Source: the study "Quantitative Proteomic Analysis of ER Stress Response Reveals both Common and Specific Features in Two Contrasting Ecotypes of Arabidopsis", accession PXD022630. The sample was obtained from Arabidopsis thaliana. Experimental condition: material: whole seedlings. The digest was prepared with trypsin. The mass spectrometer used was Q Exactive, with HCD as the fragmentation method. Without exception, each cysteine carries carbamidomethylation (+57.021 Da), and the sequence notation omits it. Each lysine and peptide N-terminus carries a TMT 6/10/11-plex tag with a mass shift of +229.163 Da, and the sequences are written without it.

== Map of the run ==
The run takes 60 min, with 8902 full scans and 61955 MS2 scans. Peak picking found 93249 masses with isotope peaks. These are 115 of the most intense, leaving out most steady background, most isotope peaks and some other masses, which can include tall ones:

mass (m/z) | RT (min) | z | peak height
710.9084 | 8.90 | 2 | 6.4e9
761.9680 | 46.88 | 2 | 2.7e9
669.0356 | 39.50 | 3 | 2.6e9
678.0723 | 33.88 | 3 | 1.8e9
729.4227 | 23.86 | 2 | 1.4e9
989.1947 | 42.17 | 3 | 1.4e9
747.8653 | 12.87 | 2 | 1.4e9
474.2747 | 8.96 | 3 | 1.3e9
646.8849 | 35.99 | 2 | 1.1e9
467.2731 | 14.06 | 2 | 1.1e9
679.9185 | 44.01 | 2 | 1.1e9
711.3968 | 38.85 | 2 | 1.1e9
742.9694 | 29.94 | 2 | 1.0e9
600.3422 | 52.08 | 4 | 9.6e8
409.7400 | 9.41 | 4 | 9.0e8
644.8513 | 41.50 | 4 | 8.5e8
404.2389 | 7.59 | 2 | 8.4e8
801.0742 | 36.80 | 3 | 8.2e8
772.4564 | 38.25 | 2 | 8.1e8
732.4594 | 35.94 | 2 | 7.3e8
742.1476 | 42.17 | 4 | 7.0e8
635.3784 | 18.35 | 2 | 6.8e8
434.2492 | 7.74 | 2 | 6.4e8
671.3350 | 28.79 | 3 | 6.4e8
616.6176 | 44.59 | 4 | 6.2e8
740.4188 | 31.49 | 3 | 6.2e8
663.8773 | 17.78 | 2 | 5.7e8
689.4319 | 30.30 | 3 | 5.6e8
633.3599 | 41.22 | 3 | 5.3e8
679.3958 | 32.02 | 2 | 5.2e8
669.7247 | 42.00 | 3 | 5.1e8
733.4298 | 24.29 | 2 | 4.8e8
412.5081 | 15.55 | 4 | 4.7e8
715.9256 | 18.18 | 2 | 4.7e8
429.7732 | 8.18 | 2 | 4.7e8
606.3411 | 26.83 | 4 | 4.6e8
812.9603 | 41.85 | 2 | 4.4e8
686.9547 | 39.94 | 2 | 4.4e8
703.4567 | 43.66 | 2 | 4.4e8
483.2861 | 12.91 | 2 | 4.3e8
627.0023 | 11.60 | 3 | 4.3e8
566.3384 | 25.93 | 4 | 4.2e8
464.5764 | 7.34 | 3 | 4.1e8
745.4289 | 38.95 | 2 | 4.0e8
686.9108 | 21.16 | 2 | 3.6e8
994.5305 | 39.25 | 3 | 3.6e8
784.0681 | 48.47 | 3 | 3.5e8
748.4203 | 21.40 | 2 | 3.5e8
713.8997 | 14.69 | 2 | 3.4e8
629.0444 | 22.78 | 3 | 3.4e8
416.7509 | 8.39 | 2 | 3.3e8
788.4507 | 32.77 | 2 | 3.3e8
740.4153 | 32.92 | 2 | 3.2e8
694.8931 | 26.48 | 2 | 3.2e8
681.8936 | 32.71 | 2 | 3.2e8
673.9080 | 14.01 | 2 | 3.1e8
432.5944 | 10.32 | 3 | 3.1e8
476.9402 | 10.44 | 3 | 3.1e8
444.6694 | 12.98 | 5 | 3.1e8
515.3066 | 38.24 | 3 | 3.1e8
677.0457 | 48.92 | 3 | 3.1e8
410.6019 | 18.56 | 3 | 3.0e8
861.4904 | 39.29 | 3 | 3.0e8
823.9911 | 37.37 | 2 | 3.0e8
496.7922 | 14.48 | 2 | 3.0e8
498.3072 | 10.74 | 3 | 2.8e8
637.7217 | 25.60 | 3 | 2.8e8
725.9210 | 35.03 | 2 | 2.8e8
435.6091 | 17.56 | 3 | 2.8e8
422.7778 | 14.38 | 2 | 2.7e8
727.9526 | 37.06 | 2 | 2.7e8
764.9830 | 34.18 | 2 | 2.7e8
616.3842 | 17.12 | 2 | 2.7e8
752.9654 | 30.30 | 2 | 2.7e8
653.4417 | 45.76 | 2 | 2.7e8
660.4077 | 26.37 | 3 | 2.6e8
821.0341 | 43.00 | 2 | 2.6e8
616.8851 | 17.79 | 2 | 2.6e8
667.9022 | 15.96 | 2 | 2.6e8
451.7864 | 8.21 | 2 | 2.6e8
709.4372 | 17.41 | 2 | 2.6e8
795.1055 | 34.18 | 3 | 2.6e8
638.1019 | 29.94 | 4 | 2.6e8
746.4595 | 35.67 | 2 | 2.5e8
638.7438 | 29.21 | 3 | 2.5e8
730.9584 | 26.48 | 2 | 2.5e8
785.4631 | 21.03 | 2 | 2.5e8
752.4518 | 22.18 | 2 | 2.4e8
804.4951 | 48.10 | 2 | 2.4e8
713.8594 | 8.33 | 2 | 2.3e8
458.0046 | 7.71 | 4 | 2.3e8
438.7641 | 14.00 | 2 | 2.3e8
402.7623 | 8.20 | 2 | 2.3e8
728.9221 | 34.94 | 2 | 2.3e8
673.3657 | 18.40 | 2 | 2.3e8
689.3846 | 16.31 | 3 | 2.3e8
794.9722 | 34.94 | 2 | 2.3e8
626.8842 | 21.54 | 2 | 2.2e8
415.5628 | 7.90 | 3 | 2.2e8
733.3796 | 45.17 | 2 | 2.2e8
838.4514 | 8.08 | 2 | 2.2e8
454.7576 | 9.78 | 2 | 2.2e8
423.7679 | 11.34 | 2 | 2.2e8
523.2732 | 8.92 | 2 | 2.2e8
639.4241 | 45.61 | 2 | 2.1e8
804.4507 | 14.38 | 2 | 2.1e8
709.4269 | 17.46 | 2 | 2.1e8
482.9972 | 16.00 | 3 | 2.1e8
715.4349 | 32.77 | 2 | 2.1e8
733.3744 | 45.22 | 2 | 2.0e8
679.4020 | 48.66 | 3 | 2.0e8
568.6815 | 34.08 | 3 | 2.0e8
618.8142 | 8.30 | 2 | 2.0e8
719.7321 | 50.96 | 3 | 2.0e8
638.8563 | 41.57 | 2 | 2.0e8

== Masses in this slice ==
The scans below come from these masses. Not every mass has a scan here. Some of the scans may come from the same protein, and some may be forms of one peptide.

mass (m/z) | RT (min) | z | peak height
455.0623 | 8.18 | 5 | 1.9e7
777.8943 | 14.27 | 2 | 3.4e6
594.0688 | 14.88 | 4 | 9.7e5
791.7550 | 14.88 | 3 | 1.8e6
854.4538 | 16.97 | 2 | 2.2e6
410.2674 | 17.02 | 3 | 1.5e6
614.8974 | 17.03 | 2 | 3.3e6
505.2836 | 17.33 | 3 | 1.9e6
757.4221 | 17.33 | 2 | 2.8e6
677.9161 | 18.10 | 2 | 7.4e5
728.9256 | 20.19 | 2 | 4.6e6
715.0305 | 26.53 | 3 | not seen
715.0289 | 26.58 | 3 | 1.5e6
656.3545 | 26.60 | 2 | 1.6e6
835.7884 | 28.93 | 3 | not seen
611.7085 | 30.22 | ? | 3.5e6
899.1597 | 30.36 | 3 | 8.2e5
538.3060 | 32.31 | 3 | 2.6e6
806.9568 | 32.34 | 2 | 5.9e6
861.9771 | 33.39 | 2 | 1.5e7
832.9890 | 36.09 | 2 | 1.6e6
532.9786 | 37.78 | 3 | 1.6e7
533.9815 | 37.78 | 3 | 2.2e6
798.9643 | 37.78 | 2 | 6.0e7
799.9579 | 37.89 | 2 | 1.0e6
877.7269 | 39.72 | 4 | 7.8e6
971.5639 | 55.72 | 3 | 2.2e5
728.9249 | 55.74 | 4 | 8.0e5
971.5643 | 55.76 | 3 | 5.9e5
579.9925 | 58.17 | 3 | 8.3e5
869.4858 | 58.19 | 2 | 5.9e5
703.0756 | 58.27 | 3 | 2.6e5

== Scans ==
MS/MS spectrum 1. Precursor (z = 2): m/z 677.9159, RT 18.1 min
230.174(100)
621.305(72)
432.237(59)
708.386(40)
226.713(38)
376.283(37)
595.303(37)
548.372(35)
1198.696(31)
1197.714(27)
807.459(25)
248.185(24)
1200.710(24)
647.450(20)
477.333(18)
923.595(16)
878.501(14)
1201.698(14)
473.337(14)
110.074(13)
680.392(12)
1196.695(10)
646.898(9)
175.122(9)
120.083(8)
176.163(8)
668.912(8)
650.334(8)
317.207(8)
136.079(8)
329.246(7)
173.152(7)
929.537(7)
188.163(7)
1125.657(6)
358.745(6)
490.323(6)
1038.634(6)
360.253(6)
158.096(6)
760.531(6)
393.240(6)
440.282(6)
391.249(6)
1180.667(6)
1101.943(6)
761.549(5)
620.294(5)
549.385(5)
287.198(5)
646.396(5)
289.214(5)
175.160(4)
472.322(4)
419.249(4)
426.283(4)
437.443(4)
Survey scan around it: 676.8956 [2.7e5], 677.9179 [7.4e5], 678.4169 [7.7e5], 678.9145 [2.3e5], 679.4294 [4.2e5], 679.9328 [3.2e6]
What each peak is: 376.283: y1 +K, 477.333: y2 +T, 548.372: y3 +A, 647.450: y4 +V, 760.531: y5 +I, 923.595: y6 +Y, 1038.634: y7 +D, 317.207: b1 +S, 432.237: b2 +D, 595.303: b3 +Y, 708.386: b4 +I, 807.459: b5 +V, 878.501: b6 +A, 289.214: a1, 680.392: a4, 668.912: parent-H2O²⁺, 136.079: Y immonium, 230.174: cleaved tag
First choice: SDYIVATK
P(correct): 99%

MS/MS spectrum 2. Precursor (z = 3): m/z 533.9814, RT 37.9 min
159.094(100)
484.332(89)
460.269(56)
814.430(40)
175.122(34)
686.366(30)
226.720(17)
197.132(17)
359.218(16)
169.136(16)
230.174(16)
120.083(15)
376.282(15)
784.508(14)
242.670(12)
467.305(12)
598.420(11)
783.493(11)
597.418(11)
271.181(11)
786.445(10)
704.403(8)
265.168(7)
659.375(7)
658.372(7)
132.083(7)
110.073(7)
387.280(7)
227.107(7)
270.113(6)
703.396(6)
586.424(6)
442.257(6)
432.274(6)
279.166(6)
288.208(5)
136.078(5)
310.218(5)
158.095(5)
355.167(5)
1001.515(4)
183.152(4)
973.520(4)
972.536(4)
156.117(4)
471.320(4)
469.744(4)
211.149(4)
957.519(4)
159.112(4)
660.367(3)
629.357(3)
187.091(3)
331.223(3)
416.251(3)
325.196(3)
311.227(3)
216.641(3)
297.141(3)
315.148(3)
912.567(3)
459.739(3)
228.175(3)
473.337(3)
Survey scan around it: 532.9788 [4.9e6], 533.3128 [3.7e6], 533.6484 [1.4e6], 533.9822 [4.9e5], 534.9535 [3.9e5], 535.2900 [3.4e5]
What each peak is: 175.122: y1 +R, 288.208: y2 +L, 387.280: y3 +V, 484.332: y4 +P, 242.670: y4²⁺, 597.418: y5 +I, 359.218: b1 +E, 460.269: b2 +T, 686.366: b4 +PE, 814.430: b5 +Q, 158.095: y1-NH3, 271.181: y2-NH3, 467.305: y4-NH3, 442.257: b2-H2O, 331.223: a1, 432.274: a2, 658.372: a4, 169.136: internal PV-CO, 183.152: internal IP-CO, 197.132: internal PV, 211.149: internal IP, 227.107: internal PE, 310.218: internal IPV, 315.148: internal QW, 355.167: internal PEQ, 159.094: W immonium, 230.174: cleaved tag, 598.420: y5 13C, 659.375: a4 13C
First choice: ETPEQWIPVLR via the M+3 peak
P(correct): 99%

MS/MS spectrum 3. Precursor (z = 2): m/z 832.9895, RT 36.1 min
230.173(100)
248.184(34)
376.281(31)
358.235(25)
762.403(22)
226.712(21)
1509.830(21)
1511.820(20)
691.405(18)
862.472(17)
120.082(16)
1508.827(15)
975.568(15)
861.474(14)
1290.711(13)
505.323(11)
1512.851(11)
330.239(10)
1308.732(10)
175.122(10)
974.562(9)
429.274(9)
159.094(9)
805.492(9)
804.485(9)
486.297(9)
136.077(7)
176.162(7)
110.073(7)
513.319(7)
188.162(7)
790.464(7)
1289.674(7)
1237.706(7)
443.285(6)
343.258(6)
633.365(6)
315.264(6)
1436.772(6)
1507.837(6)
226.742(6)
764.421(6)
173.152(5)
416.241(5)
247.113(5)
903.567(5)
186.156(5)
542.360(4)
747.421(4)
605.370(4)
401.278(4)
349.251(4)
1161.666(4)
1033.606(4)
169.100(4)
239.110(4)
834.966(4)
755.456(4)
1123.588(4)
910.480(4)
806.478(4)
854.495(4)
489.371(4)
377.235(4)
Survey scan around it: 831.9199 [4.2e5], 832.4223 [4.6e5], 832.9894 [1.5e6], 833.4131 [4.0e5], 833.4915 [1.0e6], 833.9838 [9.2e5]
What each peak is: 376.281: y1 +K, 505.323: y2 +E, 691.405: y3 +W, 804.485: y4 +I, 903.567: y5 +V, 358.235: b1 +Q, 429.274: b2 +A, 486.297: b3 +G, 633.365: b4 +F, 762.403: b5 +E, 861.474: b6 +V, 974.562: b7 +I, 1289.674: b9 +WE, 443.285: y5-H2O²⁺, 1161.666: y7-H2O, 1290.711: y9-NH3, 330.239: a1, 401.278: a2, 605.370: a4, 120.082: F immonium, 159.094: W immonium, 230.173: cleaved tag, 805.492: y4 13C
First choice: QAGFEVIWEK
P(correct): 99%

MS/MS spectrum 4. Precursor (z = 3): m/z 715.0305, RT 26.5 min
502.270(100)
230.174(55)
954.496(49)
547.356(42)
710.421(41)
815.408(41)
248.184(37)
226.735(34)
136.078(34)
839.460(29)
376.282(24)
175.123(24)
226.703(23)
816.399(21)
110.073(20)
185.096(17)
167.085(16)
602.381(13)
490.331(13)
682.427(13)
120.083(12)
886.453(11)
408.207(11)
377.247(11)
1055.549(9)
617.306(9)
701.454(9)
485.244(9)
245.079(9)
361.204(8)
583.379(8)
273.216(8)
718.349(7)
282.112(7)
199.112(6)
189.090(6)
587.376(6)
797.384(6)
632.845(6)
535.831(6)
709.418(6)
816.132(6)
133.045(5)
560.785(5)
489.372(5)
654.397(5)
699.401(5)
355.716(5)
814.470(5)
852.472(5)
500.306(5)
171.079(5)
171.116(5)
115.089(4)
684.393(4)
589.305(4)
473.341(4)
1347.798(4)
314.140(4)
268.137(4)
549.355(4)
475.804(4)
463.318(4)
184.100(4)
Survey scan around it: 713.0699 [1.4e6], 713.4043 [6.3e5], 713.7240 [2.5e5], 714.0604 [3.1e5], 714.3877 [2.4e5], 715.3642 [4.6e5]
What each peak is: 175.123: y1 +R, 502.270: y4 +PTE, 617.306: y5 +D, 718.349: y6 +T, 815.408: y7 +P, 408.207: y7²⁺, 886.453: y8 +A, 377.247: b1 +F, 490.331: b2 +L, 547.356: b3 +G, 710.421: b4 +Y, 839.460: b5 +E, 954.496: b6 +D, 1055.549: b7 +T, 485.244: y4-NH3, 797.384: y7-H2O, 682.427: a4, 171.116: internal LG, 199.112: internal PT, 245.079: internal ED, 314.140: internal PTD, 120.083: F immonium, 136.078: Y immonium, 230.174: cleaved tag, 816.399: y7 13C
First choice: FLGYEDTTTAPTDPTER
P(correct): 99%

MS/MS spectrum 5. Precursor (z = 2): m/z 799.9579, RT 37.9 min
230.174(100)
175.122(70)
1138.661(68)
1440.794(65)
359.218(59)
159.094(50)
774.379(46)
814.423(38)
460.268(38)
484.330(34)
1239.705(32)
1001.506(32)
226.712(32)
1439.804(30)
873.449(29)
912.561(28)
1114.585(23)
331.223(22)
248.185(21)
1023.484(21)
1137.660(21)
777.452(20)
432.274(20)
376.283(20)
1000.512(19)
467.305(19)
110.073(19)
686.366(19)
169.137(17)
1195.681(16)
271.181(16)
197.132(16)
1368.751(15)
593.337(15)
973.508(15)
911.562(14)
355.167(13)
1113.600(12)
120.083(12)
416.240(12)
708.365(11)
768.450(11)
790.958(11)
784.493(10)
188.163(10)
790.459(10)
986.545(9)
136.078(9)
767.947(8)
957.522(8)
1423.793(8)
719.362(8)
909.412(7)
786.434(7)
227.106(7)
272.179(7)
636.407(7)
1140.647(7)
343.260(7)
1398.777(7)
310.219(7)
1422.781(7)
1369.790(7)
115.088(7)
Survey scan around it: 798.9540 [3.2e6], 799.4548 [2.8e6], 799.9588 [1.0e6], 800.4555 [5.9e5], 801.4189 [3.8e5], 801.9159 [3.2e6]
What each peak is: 175.122: y1 +R, 484.330: y4 +PVL, 911.562: y7 +QWI, 1137.660: y9 +PE, 359.218: b1 +E, 460.268: b2 +T, 686.366: b4 +PE, 814.423: b5 +Q, 1000.512: b6 +W, 1113.600: b7 +I, 271.181: y2-NH3, 467.305: y4-NH3, 331.223: a1, 432.274: a2, 786.434: a5, 310.219: internal IPV, 355.167: internal PEQ, 159.094: W immonium, 230.174: cleaved tag, 912.561: y7 13C, 1001.506: b6 13C, 1138.661: y9 13C
First choice: ETPEQWIPVLR via the M+2 peak
P(correct): 70%
Alternatives: ETPEQ(+0.98)WIPVLR via the M+1 peak, 20%

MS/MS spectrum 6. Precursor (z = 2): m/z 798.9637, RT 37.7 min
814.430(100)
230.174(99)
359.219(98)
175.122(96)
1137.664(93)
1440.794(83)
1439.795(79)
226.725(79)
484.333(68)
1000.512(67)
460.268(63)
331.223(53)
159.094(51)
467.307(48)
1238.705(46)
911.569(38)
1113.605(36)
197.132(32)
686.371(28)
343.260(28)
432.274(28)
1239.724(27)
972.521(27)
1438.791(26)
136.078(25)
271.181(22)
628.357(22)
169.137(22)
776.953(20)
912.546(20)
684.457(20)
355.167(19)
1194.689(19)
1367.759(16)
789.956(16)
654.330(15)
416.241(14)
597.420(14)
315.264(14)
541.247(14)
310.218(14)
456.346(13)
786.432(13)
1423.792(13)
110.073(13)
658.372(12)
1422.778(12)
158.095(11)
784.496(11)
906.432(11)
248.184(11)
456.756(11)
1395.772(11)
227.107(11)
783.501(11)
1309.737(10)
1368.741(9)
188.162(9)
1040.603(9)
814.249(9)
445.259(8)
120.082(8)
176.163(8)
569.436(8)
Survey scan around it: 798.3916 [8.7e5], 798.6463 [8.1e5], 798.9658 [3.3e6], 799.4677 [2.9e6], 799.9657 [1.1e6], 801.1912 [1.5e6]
What each peak is: 175.122: y1 +R, 484.333: y4 +PVL, 597.420: y5 +I, 783.501: y6 +W, 911.569: y7 +Q, 1040.603: y8 +E, 1137.664: y9 +P, 1238.705: y10 +T, 359.219: b1 +E, 460.268: b2 +T, 686.371: b4 +PE, 814.430: b5 +Q, 1000.512: b6 +W, 1113.605: b7 +I, 1309.737: b9 +PV, 158.095: y1-NH3, 271.181: y2-NH3, 467.307: y4-NH3, 331.223: a1, 432.274: a2, 658.372: a4, 786.432: a5, 972.521: a6, 789.956: parent-H2O²⁺, 169.137: internal PV-CO, 197.132: internal PV, 227.107: internal PE, 310.218: internal IPV, 355.167: internal PEQ, 541.247: internal PEQW, 654.330: internal PEQWI, 159.094: W immonium, 230.174: cleaved tag, 1239.724: y10 13C
First choice: ETPEQWIPVLR
P(correct): 99%

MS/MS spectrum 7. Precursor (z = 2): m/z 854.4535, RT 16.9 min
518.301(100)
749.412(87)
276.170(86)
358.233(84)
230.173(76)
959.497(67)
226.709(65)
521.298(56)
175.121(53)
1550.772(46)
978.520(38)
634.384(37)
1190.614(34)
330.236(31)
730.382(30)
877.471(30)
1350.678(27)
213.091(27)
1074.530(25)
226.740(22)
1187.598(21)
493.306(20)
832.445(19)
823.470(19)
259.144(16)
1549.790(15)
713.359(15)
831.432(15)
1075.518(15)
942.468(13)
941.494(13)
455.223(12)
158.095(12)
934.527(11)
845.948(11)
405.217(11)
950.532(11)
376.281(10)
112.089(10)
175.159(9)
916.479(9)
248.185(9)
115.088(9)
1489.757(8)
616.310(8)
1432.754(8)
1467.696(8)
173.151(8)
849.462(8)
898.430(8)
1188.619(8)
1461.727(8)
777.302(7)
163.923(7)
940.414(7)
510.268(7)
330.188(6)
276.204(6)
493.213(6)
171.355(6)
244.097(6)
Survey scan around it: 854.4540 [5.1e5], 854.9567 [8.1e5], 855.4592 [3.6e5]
What each peak is: 175.121: y1 +R, 276.170: y2 +T, 405.217: y3 +E, 518.301: y4 +I, 730.382: y6 +PD, 831.432: y7 +T, 959.497: y8 +Q, 1074.530: y9 +D, 1187.598: y10 +I, 1350.678: y11 +Y, 358.233: b1 +Q, 521.298: b2 +Y, 634.384: b3 +I, 749.412: b4 +D, 877.471: b5 +Q, 978.520: b6 +T, 1190.614: b8 +PD, 158.095: y1-NH3, 259.144: y2-NH3, 616.310: y5-NH3, 713.359: y6-NH3, 942.468: y8-NH3, 330.236: a1, 493.306: a2, 950.532: a6, 845.948: parent-NH3²⁺, 213.091: internal PD, 244.097: internal DQ, 455.223: internal PDIE, 112.089: R-NH3 immonium, 230.173: cleaved tag, 1075.518: y9 13C, 1188.619: y10 13C
First choice: QYIDQTPDIETR
P(correct): 99%

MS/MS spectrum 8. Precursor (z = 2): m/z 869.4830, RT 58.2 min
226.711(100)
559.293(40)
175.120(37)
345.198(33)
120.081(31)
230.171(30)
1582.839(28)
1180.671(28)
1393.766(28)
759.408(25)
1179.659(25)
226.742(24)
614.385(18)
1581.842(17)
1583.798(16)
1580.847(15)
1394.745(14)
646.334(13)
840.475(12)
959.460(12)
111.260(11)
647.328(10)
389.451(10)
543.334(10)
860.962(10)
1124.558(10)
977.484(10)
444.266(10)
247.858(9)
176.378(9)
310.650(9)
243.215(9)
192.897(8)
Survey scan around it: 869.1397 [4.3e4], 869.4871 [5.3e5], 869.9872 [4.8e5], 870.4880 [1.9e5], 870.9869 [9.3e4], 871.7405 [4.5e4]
What each peak is: 175.120: y1 +R, 1179.659: y10, 1393.766: y12 +VD, 345.198: b1 +D, 444.266: b2 +V, 559.293: b3 +D, 646.334: b4 +S, 759.408: b5 +L, 977.484: b7 +MS, 1124.558: b8 +F, 959.460: b7-H2O, 860.962: parent-NH3²⁺, 120.081: F immonium, 230.171: cleaved tag, 647.328: b4 13C, 1180.671: y10 13C
First choice: DVDSLMSFVNLLR
P(correct): 99%

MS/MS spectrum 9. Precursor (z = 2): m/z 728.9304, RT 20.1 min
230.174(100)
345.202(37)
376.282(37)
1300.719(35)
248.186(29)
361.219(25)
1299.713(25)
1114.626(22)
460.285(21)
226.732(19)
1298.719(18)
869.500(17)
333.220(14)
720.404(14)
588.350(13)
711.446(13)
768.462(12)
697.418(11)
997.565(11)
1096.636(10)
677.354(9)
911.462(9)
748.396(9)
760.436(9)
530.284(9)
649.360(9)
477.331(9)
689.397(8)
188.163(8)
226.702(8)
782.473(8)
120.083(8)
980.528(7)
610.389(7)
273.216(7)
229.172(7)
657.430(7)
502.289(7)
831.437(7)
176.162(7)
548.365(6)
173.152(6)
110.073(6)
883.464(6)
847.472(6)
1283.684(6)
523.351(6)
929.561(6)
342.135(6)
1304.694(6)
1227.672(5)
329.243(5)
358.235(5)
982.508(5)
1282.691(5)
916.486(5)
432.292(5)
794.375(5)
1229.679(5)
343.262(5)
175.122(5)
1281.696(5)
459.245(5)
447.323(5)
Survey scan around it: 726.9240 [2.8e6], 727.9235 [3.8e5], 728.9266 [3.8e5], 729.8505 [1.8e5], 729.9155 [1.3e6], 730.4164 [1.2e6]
What each peak is: 376.282: y1 +K, 523.351: y2 +F, 610.389: y3 +S, 697.418: y4 +S, 768.462: y5 +A, 869.500: y6 +T, 997.565: y7 +Q, 1096.636: y8 +V, 361.219: b1 +M, 460.285: b2 +V, 588.350: b3 +Q, 689.397: b4 +T, 760.436: b5 +A, 847.472: b6 +S, 980.528: y7-NH3, 916.486: b7-H2O, 333.220: a1, 432.292: a2, 720.404: parent-NH3²⁺, 120.083: F immonium, 230.174: cleaved tag
First choice: MVQTASSFK
P(correct): 99%

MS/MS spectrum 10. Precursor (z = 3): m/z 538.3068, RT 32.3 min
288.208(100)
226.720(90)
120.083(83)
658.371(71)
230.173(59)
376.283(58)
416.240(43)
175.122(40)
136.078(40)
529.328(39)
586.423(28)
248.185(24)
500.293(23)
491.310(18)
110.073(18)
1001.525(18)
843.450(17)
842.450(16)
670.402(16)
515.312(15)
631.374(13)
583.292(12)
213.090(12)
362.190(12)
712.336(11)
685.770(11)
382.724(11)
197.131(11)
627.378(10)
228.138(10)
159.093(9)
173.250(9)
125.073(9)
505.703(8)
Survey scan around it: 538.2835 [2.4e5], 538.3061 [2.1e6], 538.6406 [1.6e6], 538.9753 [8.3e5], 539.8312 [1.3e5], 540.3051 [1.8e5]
What each peak is: 175.122: y1 +R, 288.208: y2 +I, 500.293: y4 +PD, 670.402: y6 +GL, 842.450: y8 +GD, 416.240: b2 +GE, 529.328: b3 +I, 658.371: b4 +E, 230.173: cleaved tag, 843.450: y8 13C
First choice: GEIEIGDGLPDIR
P(correct): 99%

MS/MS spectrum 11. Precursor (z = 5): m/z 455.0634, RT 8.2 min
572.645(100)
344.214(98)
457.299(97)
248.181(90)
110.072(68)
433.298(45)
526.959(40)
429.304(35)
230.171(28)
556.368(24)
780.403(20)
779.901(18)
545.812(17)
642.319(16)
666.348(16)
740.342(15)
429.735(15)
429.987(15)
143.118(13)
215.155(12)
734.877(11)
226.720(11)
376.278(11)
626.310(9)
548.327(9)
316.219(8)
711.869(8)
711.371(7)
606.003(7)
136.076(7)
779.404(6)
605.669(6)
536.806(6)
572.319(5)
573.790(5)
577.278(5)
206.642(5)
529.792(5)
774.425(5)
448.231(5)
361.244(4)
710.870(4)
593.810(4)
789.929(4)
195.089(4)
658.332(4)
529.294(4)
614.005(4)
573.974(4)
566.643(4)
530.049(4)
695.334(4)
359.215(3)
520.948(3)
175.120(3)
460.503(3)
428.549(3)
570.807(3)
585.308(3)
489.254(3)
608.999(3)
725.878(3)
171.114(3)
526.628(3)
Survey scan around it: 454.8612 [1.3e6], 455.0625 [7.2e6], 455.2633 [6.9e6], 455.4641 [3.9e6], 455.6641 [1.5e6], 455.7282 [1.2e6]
What each peak is: no assignments
First choice: none found

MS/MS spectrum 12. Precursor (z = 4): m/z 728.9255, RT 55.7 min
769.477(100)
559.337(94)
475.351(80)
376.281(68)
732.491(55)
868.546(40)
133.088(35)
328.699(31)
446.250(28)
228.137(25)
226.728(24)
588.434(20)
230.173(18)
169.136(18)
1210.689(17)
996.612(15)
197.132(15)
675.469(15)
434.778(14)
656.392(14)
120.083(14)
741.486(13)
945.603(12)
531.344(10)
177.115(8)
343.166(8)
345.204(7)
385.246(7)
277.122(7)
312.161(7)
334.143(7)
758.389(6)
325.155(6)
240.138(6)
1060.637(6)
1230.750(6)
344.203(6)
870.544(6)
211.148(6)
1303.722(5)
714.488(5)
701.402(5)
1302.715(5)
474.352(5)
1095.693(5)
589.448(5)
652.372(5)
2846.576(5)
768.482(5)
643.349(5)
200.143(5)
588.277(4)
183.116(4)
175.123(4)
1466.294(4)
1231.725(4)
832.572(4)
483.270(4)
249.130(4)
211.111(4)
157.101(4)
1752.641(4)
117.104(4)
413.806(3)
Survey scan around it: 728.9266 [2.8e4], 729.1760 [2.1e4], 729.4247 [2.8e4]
What each peak is: 376.281: y1 +K, 475.351: y2 +V, 588.434: y3 +L, 675.469: y4 +S, 732.491: y5 +G, 945.603: y8 +GGV, 1060.637: y9 +D, 1230.750: y11 +GL, 446.250: b2 +SE, 559.337: b3 +I, 656.392: b4 +P, 769.477: b5 +I, 868.546: b6 +V, 996.612: b7 +Q, 714.488: y5-H2O, 531.344: a3, 741.486: a5, 157.101: internal GV, 169.136: internal PV-CO, 197.132: internal PV, 200.143: internal VQ-CO, 211.148: internal IP, 228.137: internal VQ, 249.130: internal FE-CO, 277.122: internal FE, 312.161: internal VDP, 334.143: internal FEG, 343.166: internal QVD, 344.203: internal PVF, 643.349: internal PVFEGL, 652.372: internal PIVQVD, 120.083: F immonium, 230.173: cleaved tag
First choice: SEIPIVQVDPVFEGLDGGVGSLVK
P(correct): 99%

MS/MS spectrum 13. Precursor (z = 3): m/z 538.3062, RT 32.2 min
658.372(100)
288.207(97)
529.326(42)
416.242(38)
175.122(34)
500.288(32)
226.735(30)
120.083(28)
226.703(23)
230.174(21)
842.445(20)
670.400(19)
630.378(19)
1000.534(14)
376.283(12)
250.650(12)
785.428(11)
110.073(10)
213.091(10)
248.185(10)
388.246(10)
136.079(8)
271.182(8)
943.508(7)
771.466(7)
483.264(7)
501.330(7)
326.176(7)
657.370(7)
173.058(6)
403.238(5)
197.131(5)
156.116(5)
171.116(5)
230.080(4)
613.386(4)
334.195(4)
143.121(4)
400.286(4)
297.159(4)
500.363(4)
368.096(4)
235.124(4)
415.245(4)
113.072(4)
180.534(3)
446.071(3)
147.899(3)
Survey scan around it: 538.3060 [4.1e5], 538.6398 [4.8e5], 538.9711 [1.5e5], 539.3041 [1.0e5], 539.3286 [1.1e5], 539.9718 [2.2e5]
The same precursor as scan 10 and at about the same time. Shared peaks include that scan's b2, b3, b4, y1, y2, y4, y6 and y8.
What each peak is: 175.122: y1 +R, 288.207: y2 +I, 403.238: y3 +D, 500.288: y4 +P, 250.650: y4²⁺, 613.386: y5 +L, 670.400: y6 +G, 785.428: y7 +D, 842.445: y8 +G, 416.242: b2 +GE, 529.326: b3 +I, 658.372: b4 +E, 771.466: b5 +I, 943.508: b7 +GD, 1000.534: b8 +G, 271.182: y2-NH3, 483.264: y4-NH3, 388.246: a2, 501.330: a3, 630.378: a4, 143.121: internal IG-CO, 171.116: internal IG, 173.058: internal GD, 213.091: internal PD, 230.080: internal GDG, 326.176: internal LPD, 230.174: cleaved tag
First choice: GEIEIGDGLPDIR
P(correct): 99%

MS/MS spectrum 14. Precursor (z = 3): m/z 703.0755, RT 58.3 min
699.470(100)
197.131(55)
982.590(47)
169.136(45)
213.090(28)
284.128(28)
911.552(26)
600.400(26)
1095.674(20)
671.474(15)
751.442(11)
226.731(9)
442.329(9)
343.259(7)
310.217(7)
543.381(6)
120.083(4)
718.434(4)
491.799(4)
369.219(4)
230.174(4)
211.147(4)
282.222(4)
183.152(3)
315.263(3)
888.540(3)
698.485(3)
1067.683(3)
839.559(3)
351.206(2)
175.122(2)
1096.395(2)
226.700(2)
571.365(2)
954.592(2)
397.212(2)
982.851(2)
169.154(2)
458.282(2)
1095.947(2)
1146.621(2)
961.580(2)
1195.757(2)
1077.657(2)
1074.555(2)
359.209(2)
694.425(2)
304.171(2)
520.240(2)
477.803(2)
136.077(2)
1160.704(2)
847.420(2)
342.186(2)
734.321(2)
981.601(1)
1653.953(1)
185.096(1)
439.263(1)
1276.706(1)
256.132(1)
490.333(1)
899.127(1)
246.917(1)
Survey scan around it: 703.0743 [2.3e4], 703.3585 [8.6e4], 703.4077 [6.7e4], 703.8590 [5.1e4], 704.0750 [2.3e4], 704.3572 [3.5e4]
What each peak is: 175.122: y1 +R, 359.209: y3 +SP, 458.282: y4 +V, 571.365: y5 +L, 718.434: y6 +F, 888.540: y8 +GL, 1146.621: y10 +EE, 343.259: b1 +L, 490.333: b2 +F, 694.425: b4 +FG, 751.442: b5 +G, 961.580: b7 +PL, 1276.706: b10 +EEG, 342.186: y3-NH3, 351.206: y6-NH3²⁺, 315.263: a1, 120.083: F immonium, 230.174: cleaved tag
First choice: LFFGGPLEEGLFLVSPR
P(correct): 90%

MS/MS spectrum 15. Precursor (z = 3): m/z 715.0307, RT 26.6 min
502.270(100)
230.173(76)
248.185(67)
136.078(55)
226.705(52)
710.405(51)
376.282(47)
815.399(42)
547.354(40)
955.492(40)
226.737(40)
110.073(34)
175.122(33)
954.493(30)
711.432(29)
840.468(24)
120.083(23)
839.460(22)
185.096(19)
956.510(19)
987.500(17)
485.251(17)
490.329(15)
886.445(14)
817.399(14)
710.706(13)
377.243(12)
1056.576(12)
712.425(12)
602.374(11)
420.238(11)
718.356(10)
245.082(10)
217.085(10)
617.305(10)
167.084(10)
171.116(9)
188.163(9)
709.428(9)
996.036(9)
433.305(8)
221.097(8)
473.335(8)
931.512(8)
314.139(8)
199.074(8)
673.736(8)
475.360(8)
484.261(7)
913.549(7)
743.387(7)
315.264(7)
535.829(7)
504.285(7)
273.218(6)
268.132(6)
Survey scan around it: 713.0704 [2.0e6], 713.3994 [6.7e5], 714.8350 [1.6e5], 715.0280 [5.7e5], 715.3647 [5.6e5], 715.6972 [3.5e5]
Same precursor as scan 4 and at about the same time. The peaks in common include scan 4's b5, b6, y1, y4, y5, y6, y7 and y8.
What each peak is: 175.122: y1 +R, 502.270: y4 +PTE, 617.305: y5 +D, 718.356: y6 +T, 815.399: y7 +P, 886.445: y8 +A, 987.500: y9 +T, 377.243: b1 +F, 490.329: b2 +L, 547.354: b3 +G, 710.405: b4 +Y, 839.460: b5 +E, 954.493: b6 +D, 484.261: y4-H2O, 485.251: y4-NH3, 171.116: internal LG, 199.074: internal DT-H2O, 217.085: internal DT, 221.097: internal GY, 245.082: internal ED, 314.139: internal PTD, 120.083: F immonium, 136.078: Y immonium, 230.173: cleaved tag, 840.468: b5 13C
First choice: FLGYEDTTTAPTDPTER
P(correct): 99%

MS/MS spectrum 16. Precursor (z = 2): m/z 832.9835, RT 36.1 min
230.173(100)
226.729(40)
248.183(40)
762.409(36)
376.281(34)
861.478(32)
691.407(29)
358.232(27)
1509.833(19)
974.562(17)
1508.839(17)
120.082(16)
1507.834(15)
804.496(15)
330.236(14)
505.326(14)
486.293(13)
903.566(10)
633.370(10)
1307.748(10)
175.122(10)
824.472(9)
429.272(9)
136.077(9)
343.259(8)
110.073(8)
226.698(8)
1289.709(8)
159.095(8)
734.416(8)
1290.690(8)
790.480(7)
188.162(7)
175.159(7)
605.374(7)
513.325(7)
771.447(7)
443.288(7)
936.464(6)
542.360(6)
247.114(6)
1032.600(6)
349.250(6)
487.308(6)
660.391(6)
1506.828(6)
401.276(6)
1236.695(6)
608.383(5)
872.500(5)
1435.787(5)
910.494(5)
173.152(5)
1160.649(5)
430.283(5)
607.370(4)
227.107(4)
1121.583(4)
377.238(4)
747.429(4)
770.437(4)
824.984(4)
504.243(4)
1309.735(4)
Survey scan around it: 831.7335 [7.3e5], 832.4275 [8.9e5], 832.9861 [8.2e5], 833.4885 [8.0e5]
The same precursor as scan 3 and at about the same time. Shared peaks include scan 3's b5, b6, b7, y1, y2, y3, y4 and y5.
What each peak is: 376.281: y1 +K, 505.326: y2 +E, 691.407: y3 +W, 804.496: y4 +I, 903.566: y5 +V, 1032.600: y6 +E, 1236.695: y8 +GF, 1307.748: y9 +A, 358.232: b1 +Q, 429.272: b2 +A, 486.293: b3 +G, 633.370: b4 +F, 762.409: b5 +E, 861.478: b6 +V, 974.562: b7 +I, 1160.649: b8 +W, 1289.709: b9 +E, 487.308: y2-H2O, 443.288: y5-H2O²⁺, 1290.690: y9-NH3, 330.236: a1, 401.276: a2, 605.374: a4, 734.416: a5, 824.472: parent-NH3²⁺, 120.082: F immonium, 159.095: W immonium, 230.173: cleaved tag, 430.283: b2 13C, 824.984: parent-NH3²⁺ 13C
First choice: QAGFEVIWEK
P(correct): 99%

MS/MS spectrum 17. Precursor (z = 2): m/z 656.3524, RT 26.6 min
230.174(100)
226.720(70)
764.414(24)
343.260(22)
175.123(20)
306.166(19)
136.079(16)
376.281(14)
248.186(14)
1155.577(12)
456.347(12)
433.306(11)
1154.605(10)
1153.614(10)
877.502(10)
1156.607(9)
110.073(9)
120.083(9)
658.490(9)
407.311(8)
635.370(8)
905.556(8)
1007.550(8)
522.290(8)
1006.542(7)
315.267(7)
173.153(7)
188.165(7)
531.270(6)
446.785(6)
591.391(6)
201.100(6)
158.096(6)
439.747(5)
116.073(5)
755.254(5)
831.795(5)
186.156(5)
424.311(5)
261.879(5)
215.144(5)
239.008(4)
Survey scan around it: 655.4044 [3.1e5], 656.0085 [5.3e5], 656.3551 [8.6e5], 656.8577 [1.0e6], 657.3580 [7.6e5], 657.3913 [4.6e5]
What each peak is: 175.123: y1 +R, 306.166: y2 +M, 522.290: b2 +EY, 635.370: b3 +L, 764.414: b4 +E, 877.502: b5 +L, 1006.542: b6 +E, 158.096: y1-NH3, 531.270: y4-NH3, 136.079: Y immonium, 230.174: cleaved tag, 1007.550: b6 13C
First choice: EYLELEMR
P(correct): 95%

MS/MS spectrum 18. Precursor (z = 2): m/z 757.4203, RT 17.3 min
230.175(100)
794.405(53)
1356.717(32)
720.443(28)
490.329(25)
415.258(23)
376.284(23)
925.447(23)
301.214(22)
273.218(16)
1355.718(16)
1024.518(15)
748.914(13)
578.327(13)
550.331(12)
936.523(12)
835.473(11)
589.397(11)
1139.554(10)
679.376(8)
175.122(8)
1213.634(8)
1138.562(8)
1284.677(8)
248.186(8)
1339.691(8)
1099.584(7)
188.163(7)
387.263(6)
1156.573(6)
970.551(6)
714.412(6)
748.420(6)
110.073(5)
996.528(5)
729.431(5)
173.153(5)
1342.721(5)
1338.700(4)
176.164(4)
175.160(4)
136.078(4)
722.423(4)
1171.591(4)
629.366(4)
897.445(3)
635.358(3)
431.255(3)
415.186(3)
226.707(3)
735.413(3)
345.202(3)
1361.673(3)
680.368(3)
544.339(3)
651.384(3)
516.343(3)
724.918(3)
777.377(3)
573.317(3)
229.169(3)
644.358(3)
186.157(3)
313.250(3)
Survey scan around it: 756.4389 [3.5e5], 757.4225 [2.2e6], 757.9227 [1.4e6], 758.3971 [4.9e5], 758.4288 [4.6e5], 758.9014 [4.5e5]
What each peak is: 376.284: y1 +K, 490.329: y2 +N, 589.397: y3 +V, 720.443: y4 +M, 835.473: y5 +D, 936.523: y6 +T, 1099.584: y7 +Y, 1213.634: y8 +N, 301.214: b1 +A, 415.258: b2 +N, 578.327: b3 +Y, 679.376: b4 +T, 794.405: b5 +D, 925.447: b6 +M, 1024.518: b7 +V, 1138.562: b8 +N, 777.377: b5-NH3, 273.218: a1, 387.263: a2, 550.331: a3, 651.384: a4, 897.445: a6, 996.528: a7, 748.420: parent-H2O²⁺, 748.914: parent-NH3²⁺, 136.078: Y immonium, 230.175: cleaved tag, 680.368: b4 13C, 1139.554: b8 13C
First choice: ANYTDMVNK
P(correct): 99%

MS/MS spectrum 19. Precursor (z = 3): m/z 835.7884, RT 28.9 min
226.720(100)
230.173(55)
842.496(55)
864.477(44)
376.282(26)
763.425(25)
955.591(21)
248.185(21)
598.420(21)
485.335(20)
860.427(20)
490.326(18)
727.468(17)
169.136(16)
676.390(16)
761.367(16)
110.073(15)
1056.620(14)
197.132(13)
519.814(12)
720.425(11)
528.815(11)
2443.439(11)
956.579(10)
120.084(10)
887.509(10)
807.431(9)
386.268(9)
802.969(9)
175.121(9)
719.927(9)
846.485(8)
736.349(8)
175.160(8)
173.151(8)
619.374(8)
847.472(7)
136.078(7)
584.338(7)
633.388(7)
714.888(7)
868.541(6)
What each peak is: 376.282: y1 +K, 490.326: y2 +N, 619.374: y3 +E, 676.390: y4 +G, 763.425: y5 +S, 864.477: y6 +T, 386.268: b2 +GV, 485.335: b3 +V, 598.420: b4 +I, 727.468: b5 +E, 842.496: b6 +D, 955.591: b7 +I, 1056.620: b8 +T, 230.173: cleaved tag, 956.579: b7 13C
First choice: GVVIEDITEENNVTSGENK
P(correct): 99%

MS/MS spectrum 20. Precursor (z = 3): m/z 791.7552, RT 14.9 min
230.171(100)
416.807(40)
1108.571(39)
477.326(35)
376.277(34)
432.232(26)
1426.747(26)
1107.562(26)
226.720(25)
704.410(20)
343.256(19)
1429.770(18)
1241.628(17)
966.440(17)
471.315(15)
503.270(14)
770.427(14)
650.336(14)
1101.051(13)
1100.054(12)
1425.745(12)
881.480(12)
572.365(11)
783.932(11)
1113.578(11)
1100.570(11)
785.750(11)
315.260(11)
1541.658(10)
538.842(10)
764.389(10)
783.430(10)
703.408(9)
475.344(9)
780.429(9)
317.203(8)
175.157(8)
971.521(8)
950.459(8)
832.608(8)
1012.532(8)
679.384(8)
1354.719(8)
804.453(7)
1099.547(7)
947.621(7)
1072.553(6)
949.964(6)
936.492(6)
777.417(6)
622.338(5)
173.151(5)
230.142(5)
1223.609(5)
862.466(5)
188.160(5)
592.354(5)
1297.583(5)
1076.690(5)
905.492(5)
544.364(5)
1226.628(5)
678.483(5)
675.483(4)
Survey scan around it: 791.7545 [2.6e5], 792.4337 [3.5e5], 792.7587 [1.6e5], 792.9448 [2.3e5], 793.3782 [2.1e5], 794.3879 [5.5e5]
What each peak is: 376.277: y1 +K, 475.344: y2 +V, 832.608: y3 +K, 416.807: y3²⁺, 947.621: y4 +D, 1076.690: y5 +E, 538.842: y5²⁺, 704.410: y8²⁺ +TTE, 862.466: y11²⁺ +NSD, 971.521: y13²⁺ +AF, 317.203: b1 +S, 432.232: b2 +D, 503.270: b3 +A, 650.336: b4 +F, 764.389: b5 +N, 966.440: b7 +SD, 1297.583: b10 +TTE, 1541.658: b12 +ED, 949.964: b13²⁺ +K, 622.338: a4, 785.750: parent-H2O³⁺, 230.171: cleaved tag, 950.459: b13²⁺ 13C
First choice: SDAFNSDTTEEDKVK
P(correct): 99%
Looks chimeric with: IQTMTTSDTK [z=2] - 471.315: b2, 477.326: y2, 572.365: b3, 592.354: y3, 679.384: y4, 703.408: b4, 780.429: y5, 804.453: b5, 881.480: y6, 905.492: b6, 1012.532: y7, 1107.562: b8, 1113.578: y8, 1241.628: y9

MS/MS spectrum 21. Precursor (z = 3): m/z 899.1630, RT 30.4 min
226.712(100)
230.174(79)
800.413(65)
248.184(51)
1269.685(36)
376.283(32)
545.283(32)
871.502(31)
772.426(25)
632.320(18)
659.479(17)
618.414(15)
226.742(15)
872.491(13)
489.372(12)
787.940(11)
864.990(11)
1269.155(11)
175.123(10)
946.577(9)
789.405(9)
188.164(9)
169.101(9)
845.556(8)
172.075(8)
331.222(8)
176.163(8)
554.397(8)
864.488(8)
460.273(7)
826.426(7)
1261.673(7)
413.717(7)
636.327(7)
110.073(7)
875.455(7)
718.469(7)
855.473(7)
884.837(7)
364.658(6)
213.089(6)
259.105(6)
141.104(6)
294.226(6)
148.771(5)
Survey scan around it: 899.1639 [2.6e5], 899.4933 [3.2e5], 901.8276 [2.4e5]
What each peak is: 376.283: y1 +K, 489.372: y2 +L, 659.479: y4 +GL, 845.556: y5 +W, 946.577: y6 +T, 331.222: b1 +T, 460.273: b2 +E, 789.405: b5 +EAE, 875.455: b11²⁺, 230.174: cleaved tag
First choice: TEEAESEEEKETWGLLK
P(correct): 90%

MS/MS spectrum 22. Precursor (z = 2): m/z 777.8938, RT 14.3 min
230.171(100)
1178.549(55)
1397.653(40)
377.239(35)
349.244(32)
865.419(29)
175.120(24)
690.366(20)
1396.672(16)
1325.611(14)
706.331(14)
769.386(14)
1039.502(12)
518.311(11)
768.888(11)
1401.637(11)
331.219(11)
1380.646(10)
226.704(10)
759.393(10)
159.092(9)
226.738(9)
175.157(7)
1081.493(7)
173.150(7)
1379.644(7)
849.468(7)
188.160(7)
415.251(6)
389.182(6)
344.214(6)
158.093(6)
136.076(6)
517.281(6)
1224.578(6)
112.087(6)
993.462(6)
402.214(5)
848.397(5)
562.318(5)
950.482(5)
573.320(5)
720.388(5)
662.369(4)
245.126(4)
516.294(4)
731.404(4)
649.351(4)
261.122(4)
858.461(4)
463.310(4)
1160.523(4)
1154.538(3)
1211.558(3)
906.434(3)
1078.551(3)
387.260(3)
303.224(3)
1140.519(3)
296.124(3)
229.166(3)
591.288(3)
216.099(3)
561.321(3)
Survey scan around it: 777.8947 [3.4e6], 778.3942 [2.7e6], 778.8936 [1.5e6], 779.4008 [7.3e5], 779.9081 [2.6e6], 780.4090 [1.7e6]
What each peak is: 175.120: y1 +R, 865.419: y7, 1081.493: y9 +SE, 1178.549: y10 +P, 377.239: b1 +F, 561.321: b3 +PS, 690.366: b4 +E, 950.482: b6 +PY, 1078.551: b7 +Q, 158.093: y1-NH3, 245.126: y2-NH3, 848.397: y7-NH3, 1160.523: y10-H2O, 349.244: a1, 662.369: a4, 768.888: parent-H2O²⁺, 769.386: parent-NH3²⁺, 389.182: internal PYQ, 112.087: R-NH3 immonium, 136.076: Y immonium, 230.171: cleaved tag
First choice: FPSEPYQSQSR
P(correct): 90%

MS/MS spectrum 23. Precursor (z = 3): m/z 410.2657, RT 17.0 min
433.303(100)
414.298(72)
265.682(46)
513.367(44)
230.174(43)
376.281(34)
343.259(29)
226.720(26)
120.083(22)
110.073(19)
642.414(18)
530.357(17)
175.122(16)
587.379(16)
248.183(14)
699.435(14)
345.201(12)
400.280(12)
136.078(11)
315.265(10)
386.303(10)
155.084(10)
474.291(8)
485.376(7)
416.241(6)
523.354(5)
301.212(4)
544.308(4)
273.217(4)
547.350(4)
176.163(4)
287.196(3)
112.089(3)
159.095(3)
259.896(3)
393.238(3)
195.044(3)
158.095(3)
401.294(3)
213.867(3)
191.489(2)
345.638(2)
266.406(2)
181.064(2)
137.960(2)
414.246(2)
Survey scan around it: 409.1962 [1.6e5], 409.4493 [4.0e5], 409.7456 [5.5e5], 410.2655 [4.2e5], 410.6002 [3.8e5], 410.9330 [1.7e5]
What each peak is: 376.281: y1 +K, 433.303: y2 +G, 530.357: y3 +P, 265.682: y3²⁺, 587.379: y4 +G, 343.259: b1 +L, 414.298: b2 +A, 513.367: b3 +V, 642.414: b4 +E, 699.435: b5 +G, 315.265: a1, 386.303: a2, 485.376: a3, 155.084: internal GP, 230.174: cleaved tag
First choice: LAVEGPGK
P(correct): 95%

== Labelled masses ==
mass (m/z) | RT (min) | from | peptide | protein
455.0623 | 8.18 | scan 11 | unknown | -
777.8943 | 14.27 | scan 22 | FPSEPYQSQSR | XRN3
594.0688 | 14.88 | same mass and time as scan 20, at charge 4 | SDAFNSDTTEEDKVK | XRN3
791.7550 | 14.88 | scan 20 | SDAFNSDTTEEDKVK | XRN3
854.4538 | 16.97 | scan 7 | QYIDQTPDIETR | RPN5A
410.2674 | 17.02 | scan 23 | LAVEGPGK | OEP61
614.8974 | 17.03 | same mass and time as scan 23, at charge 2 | LAVEGPGK | OEP61
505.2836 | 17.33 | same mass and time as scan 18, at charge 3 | ANYTDMVNK | SMT1
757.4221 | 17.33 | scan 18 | ANYTDMVNK | SMT1
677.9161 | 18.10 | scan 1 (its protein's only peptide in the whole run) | SDYIVATK | LGALDH (rests on one peptide)
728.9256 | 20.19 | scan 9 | MVQTASSFK | OEP61
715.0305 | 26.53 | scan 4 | FLGYEDTTTAPTDPTER | At1g08110
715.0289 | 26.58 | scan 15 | FLGYEDTTTAPTDPTER | At1g08110
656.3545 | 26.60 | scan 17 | EYLELEMR | XRN3
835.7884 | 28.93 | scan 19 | GVVIEDITEENNVTSGENK | OEP61
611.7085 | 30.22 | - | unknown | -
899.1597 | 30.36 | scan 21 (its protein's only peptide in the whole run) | TEEAESEEEKETWGLLK | Sec16 Sec23-binding domain-containing protein (A0A178WEK6) (rests on one peptide)
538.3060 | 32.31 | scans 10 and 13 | GEIEIGDGLPDIR | SMT1
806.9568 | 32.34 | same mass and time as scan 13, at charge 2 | GEIEIGDGLPDIR | SMT1
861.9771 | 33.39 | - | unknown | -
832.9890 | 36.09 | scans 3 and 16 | QAGFEVIWEK | SMT1
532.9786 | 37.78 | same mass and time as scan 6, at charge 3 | ETPEQWIPVLR | RPN5A
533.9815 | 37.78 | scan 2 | ETPEQWIPVLR via the M+3 peak | RPN5A
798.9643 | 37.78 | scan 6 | ETPEQWIPVLR | RPN5A
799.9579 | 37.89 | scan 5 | ETPEQWIPVLR via the M+2 peak (uncertain) | RPN5A
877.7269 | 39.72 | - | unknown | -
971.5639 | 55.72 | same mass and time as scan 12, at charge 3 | SEIPIVQVDPVFEGLDGGVGSLVK | APR2
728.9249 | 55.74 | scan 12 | SEIPIVQVDPVFEGLDGGVGSLVK | APR2
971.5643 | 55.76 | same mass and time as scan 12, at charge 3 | SEIPIVQVDPVFEGLDGGVGSLVK | APR2
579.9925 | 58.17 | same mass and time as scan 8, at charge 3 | DVDSLMSFVNLLR | APR2
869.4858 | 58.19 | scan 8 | DVDSLMSFVNLLR | APR2
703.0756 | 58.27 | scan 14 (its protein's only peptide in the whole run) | LFFGGPLEEGLFLVSPR | hypothetical protein (A0A384KBC8) (rests on one peptide)

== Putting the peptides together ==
- Scans 2, 5, 6 and 7: 2 peptides of 26S proteasome non-ATPase regulatory subunit 12 homolog A (RPN5A, Q9FIB6). These scans cover residues 77-88 and 248-258 of its 442 residues.
- Scans 3, 10, 13, 16 and 18: 3 peptides of Cycloartenol-C-24-methyltransferase (SMT1, Q9LM02). These scans cover residues 39-47, 218-230 and 241-250 of its 336 residues.
- Scans 8 and 12: 2 peptides of 5'-adenylylsulfate reductase 2, chloroplastic (APR2, P92981). These scans cover residues 227-250 and 442-454 of its 454 residues.
- Scans 9, 19 and 23: 3 peptides of Outer envelope protein 61 (OEP61, B7ZWR6). These scans cover residues 227-234, 238-256 and 335-343 of its 554 residues.
- Scans 17, 20 and 22: 3 peptides of 5'-3' exoribonuclease 3 (XRN3, Q9FQ03). These scans cover residues 312-319, 518-532 and 937-947 of its 1020 residues.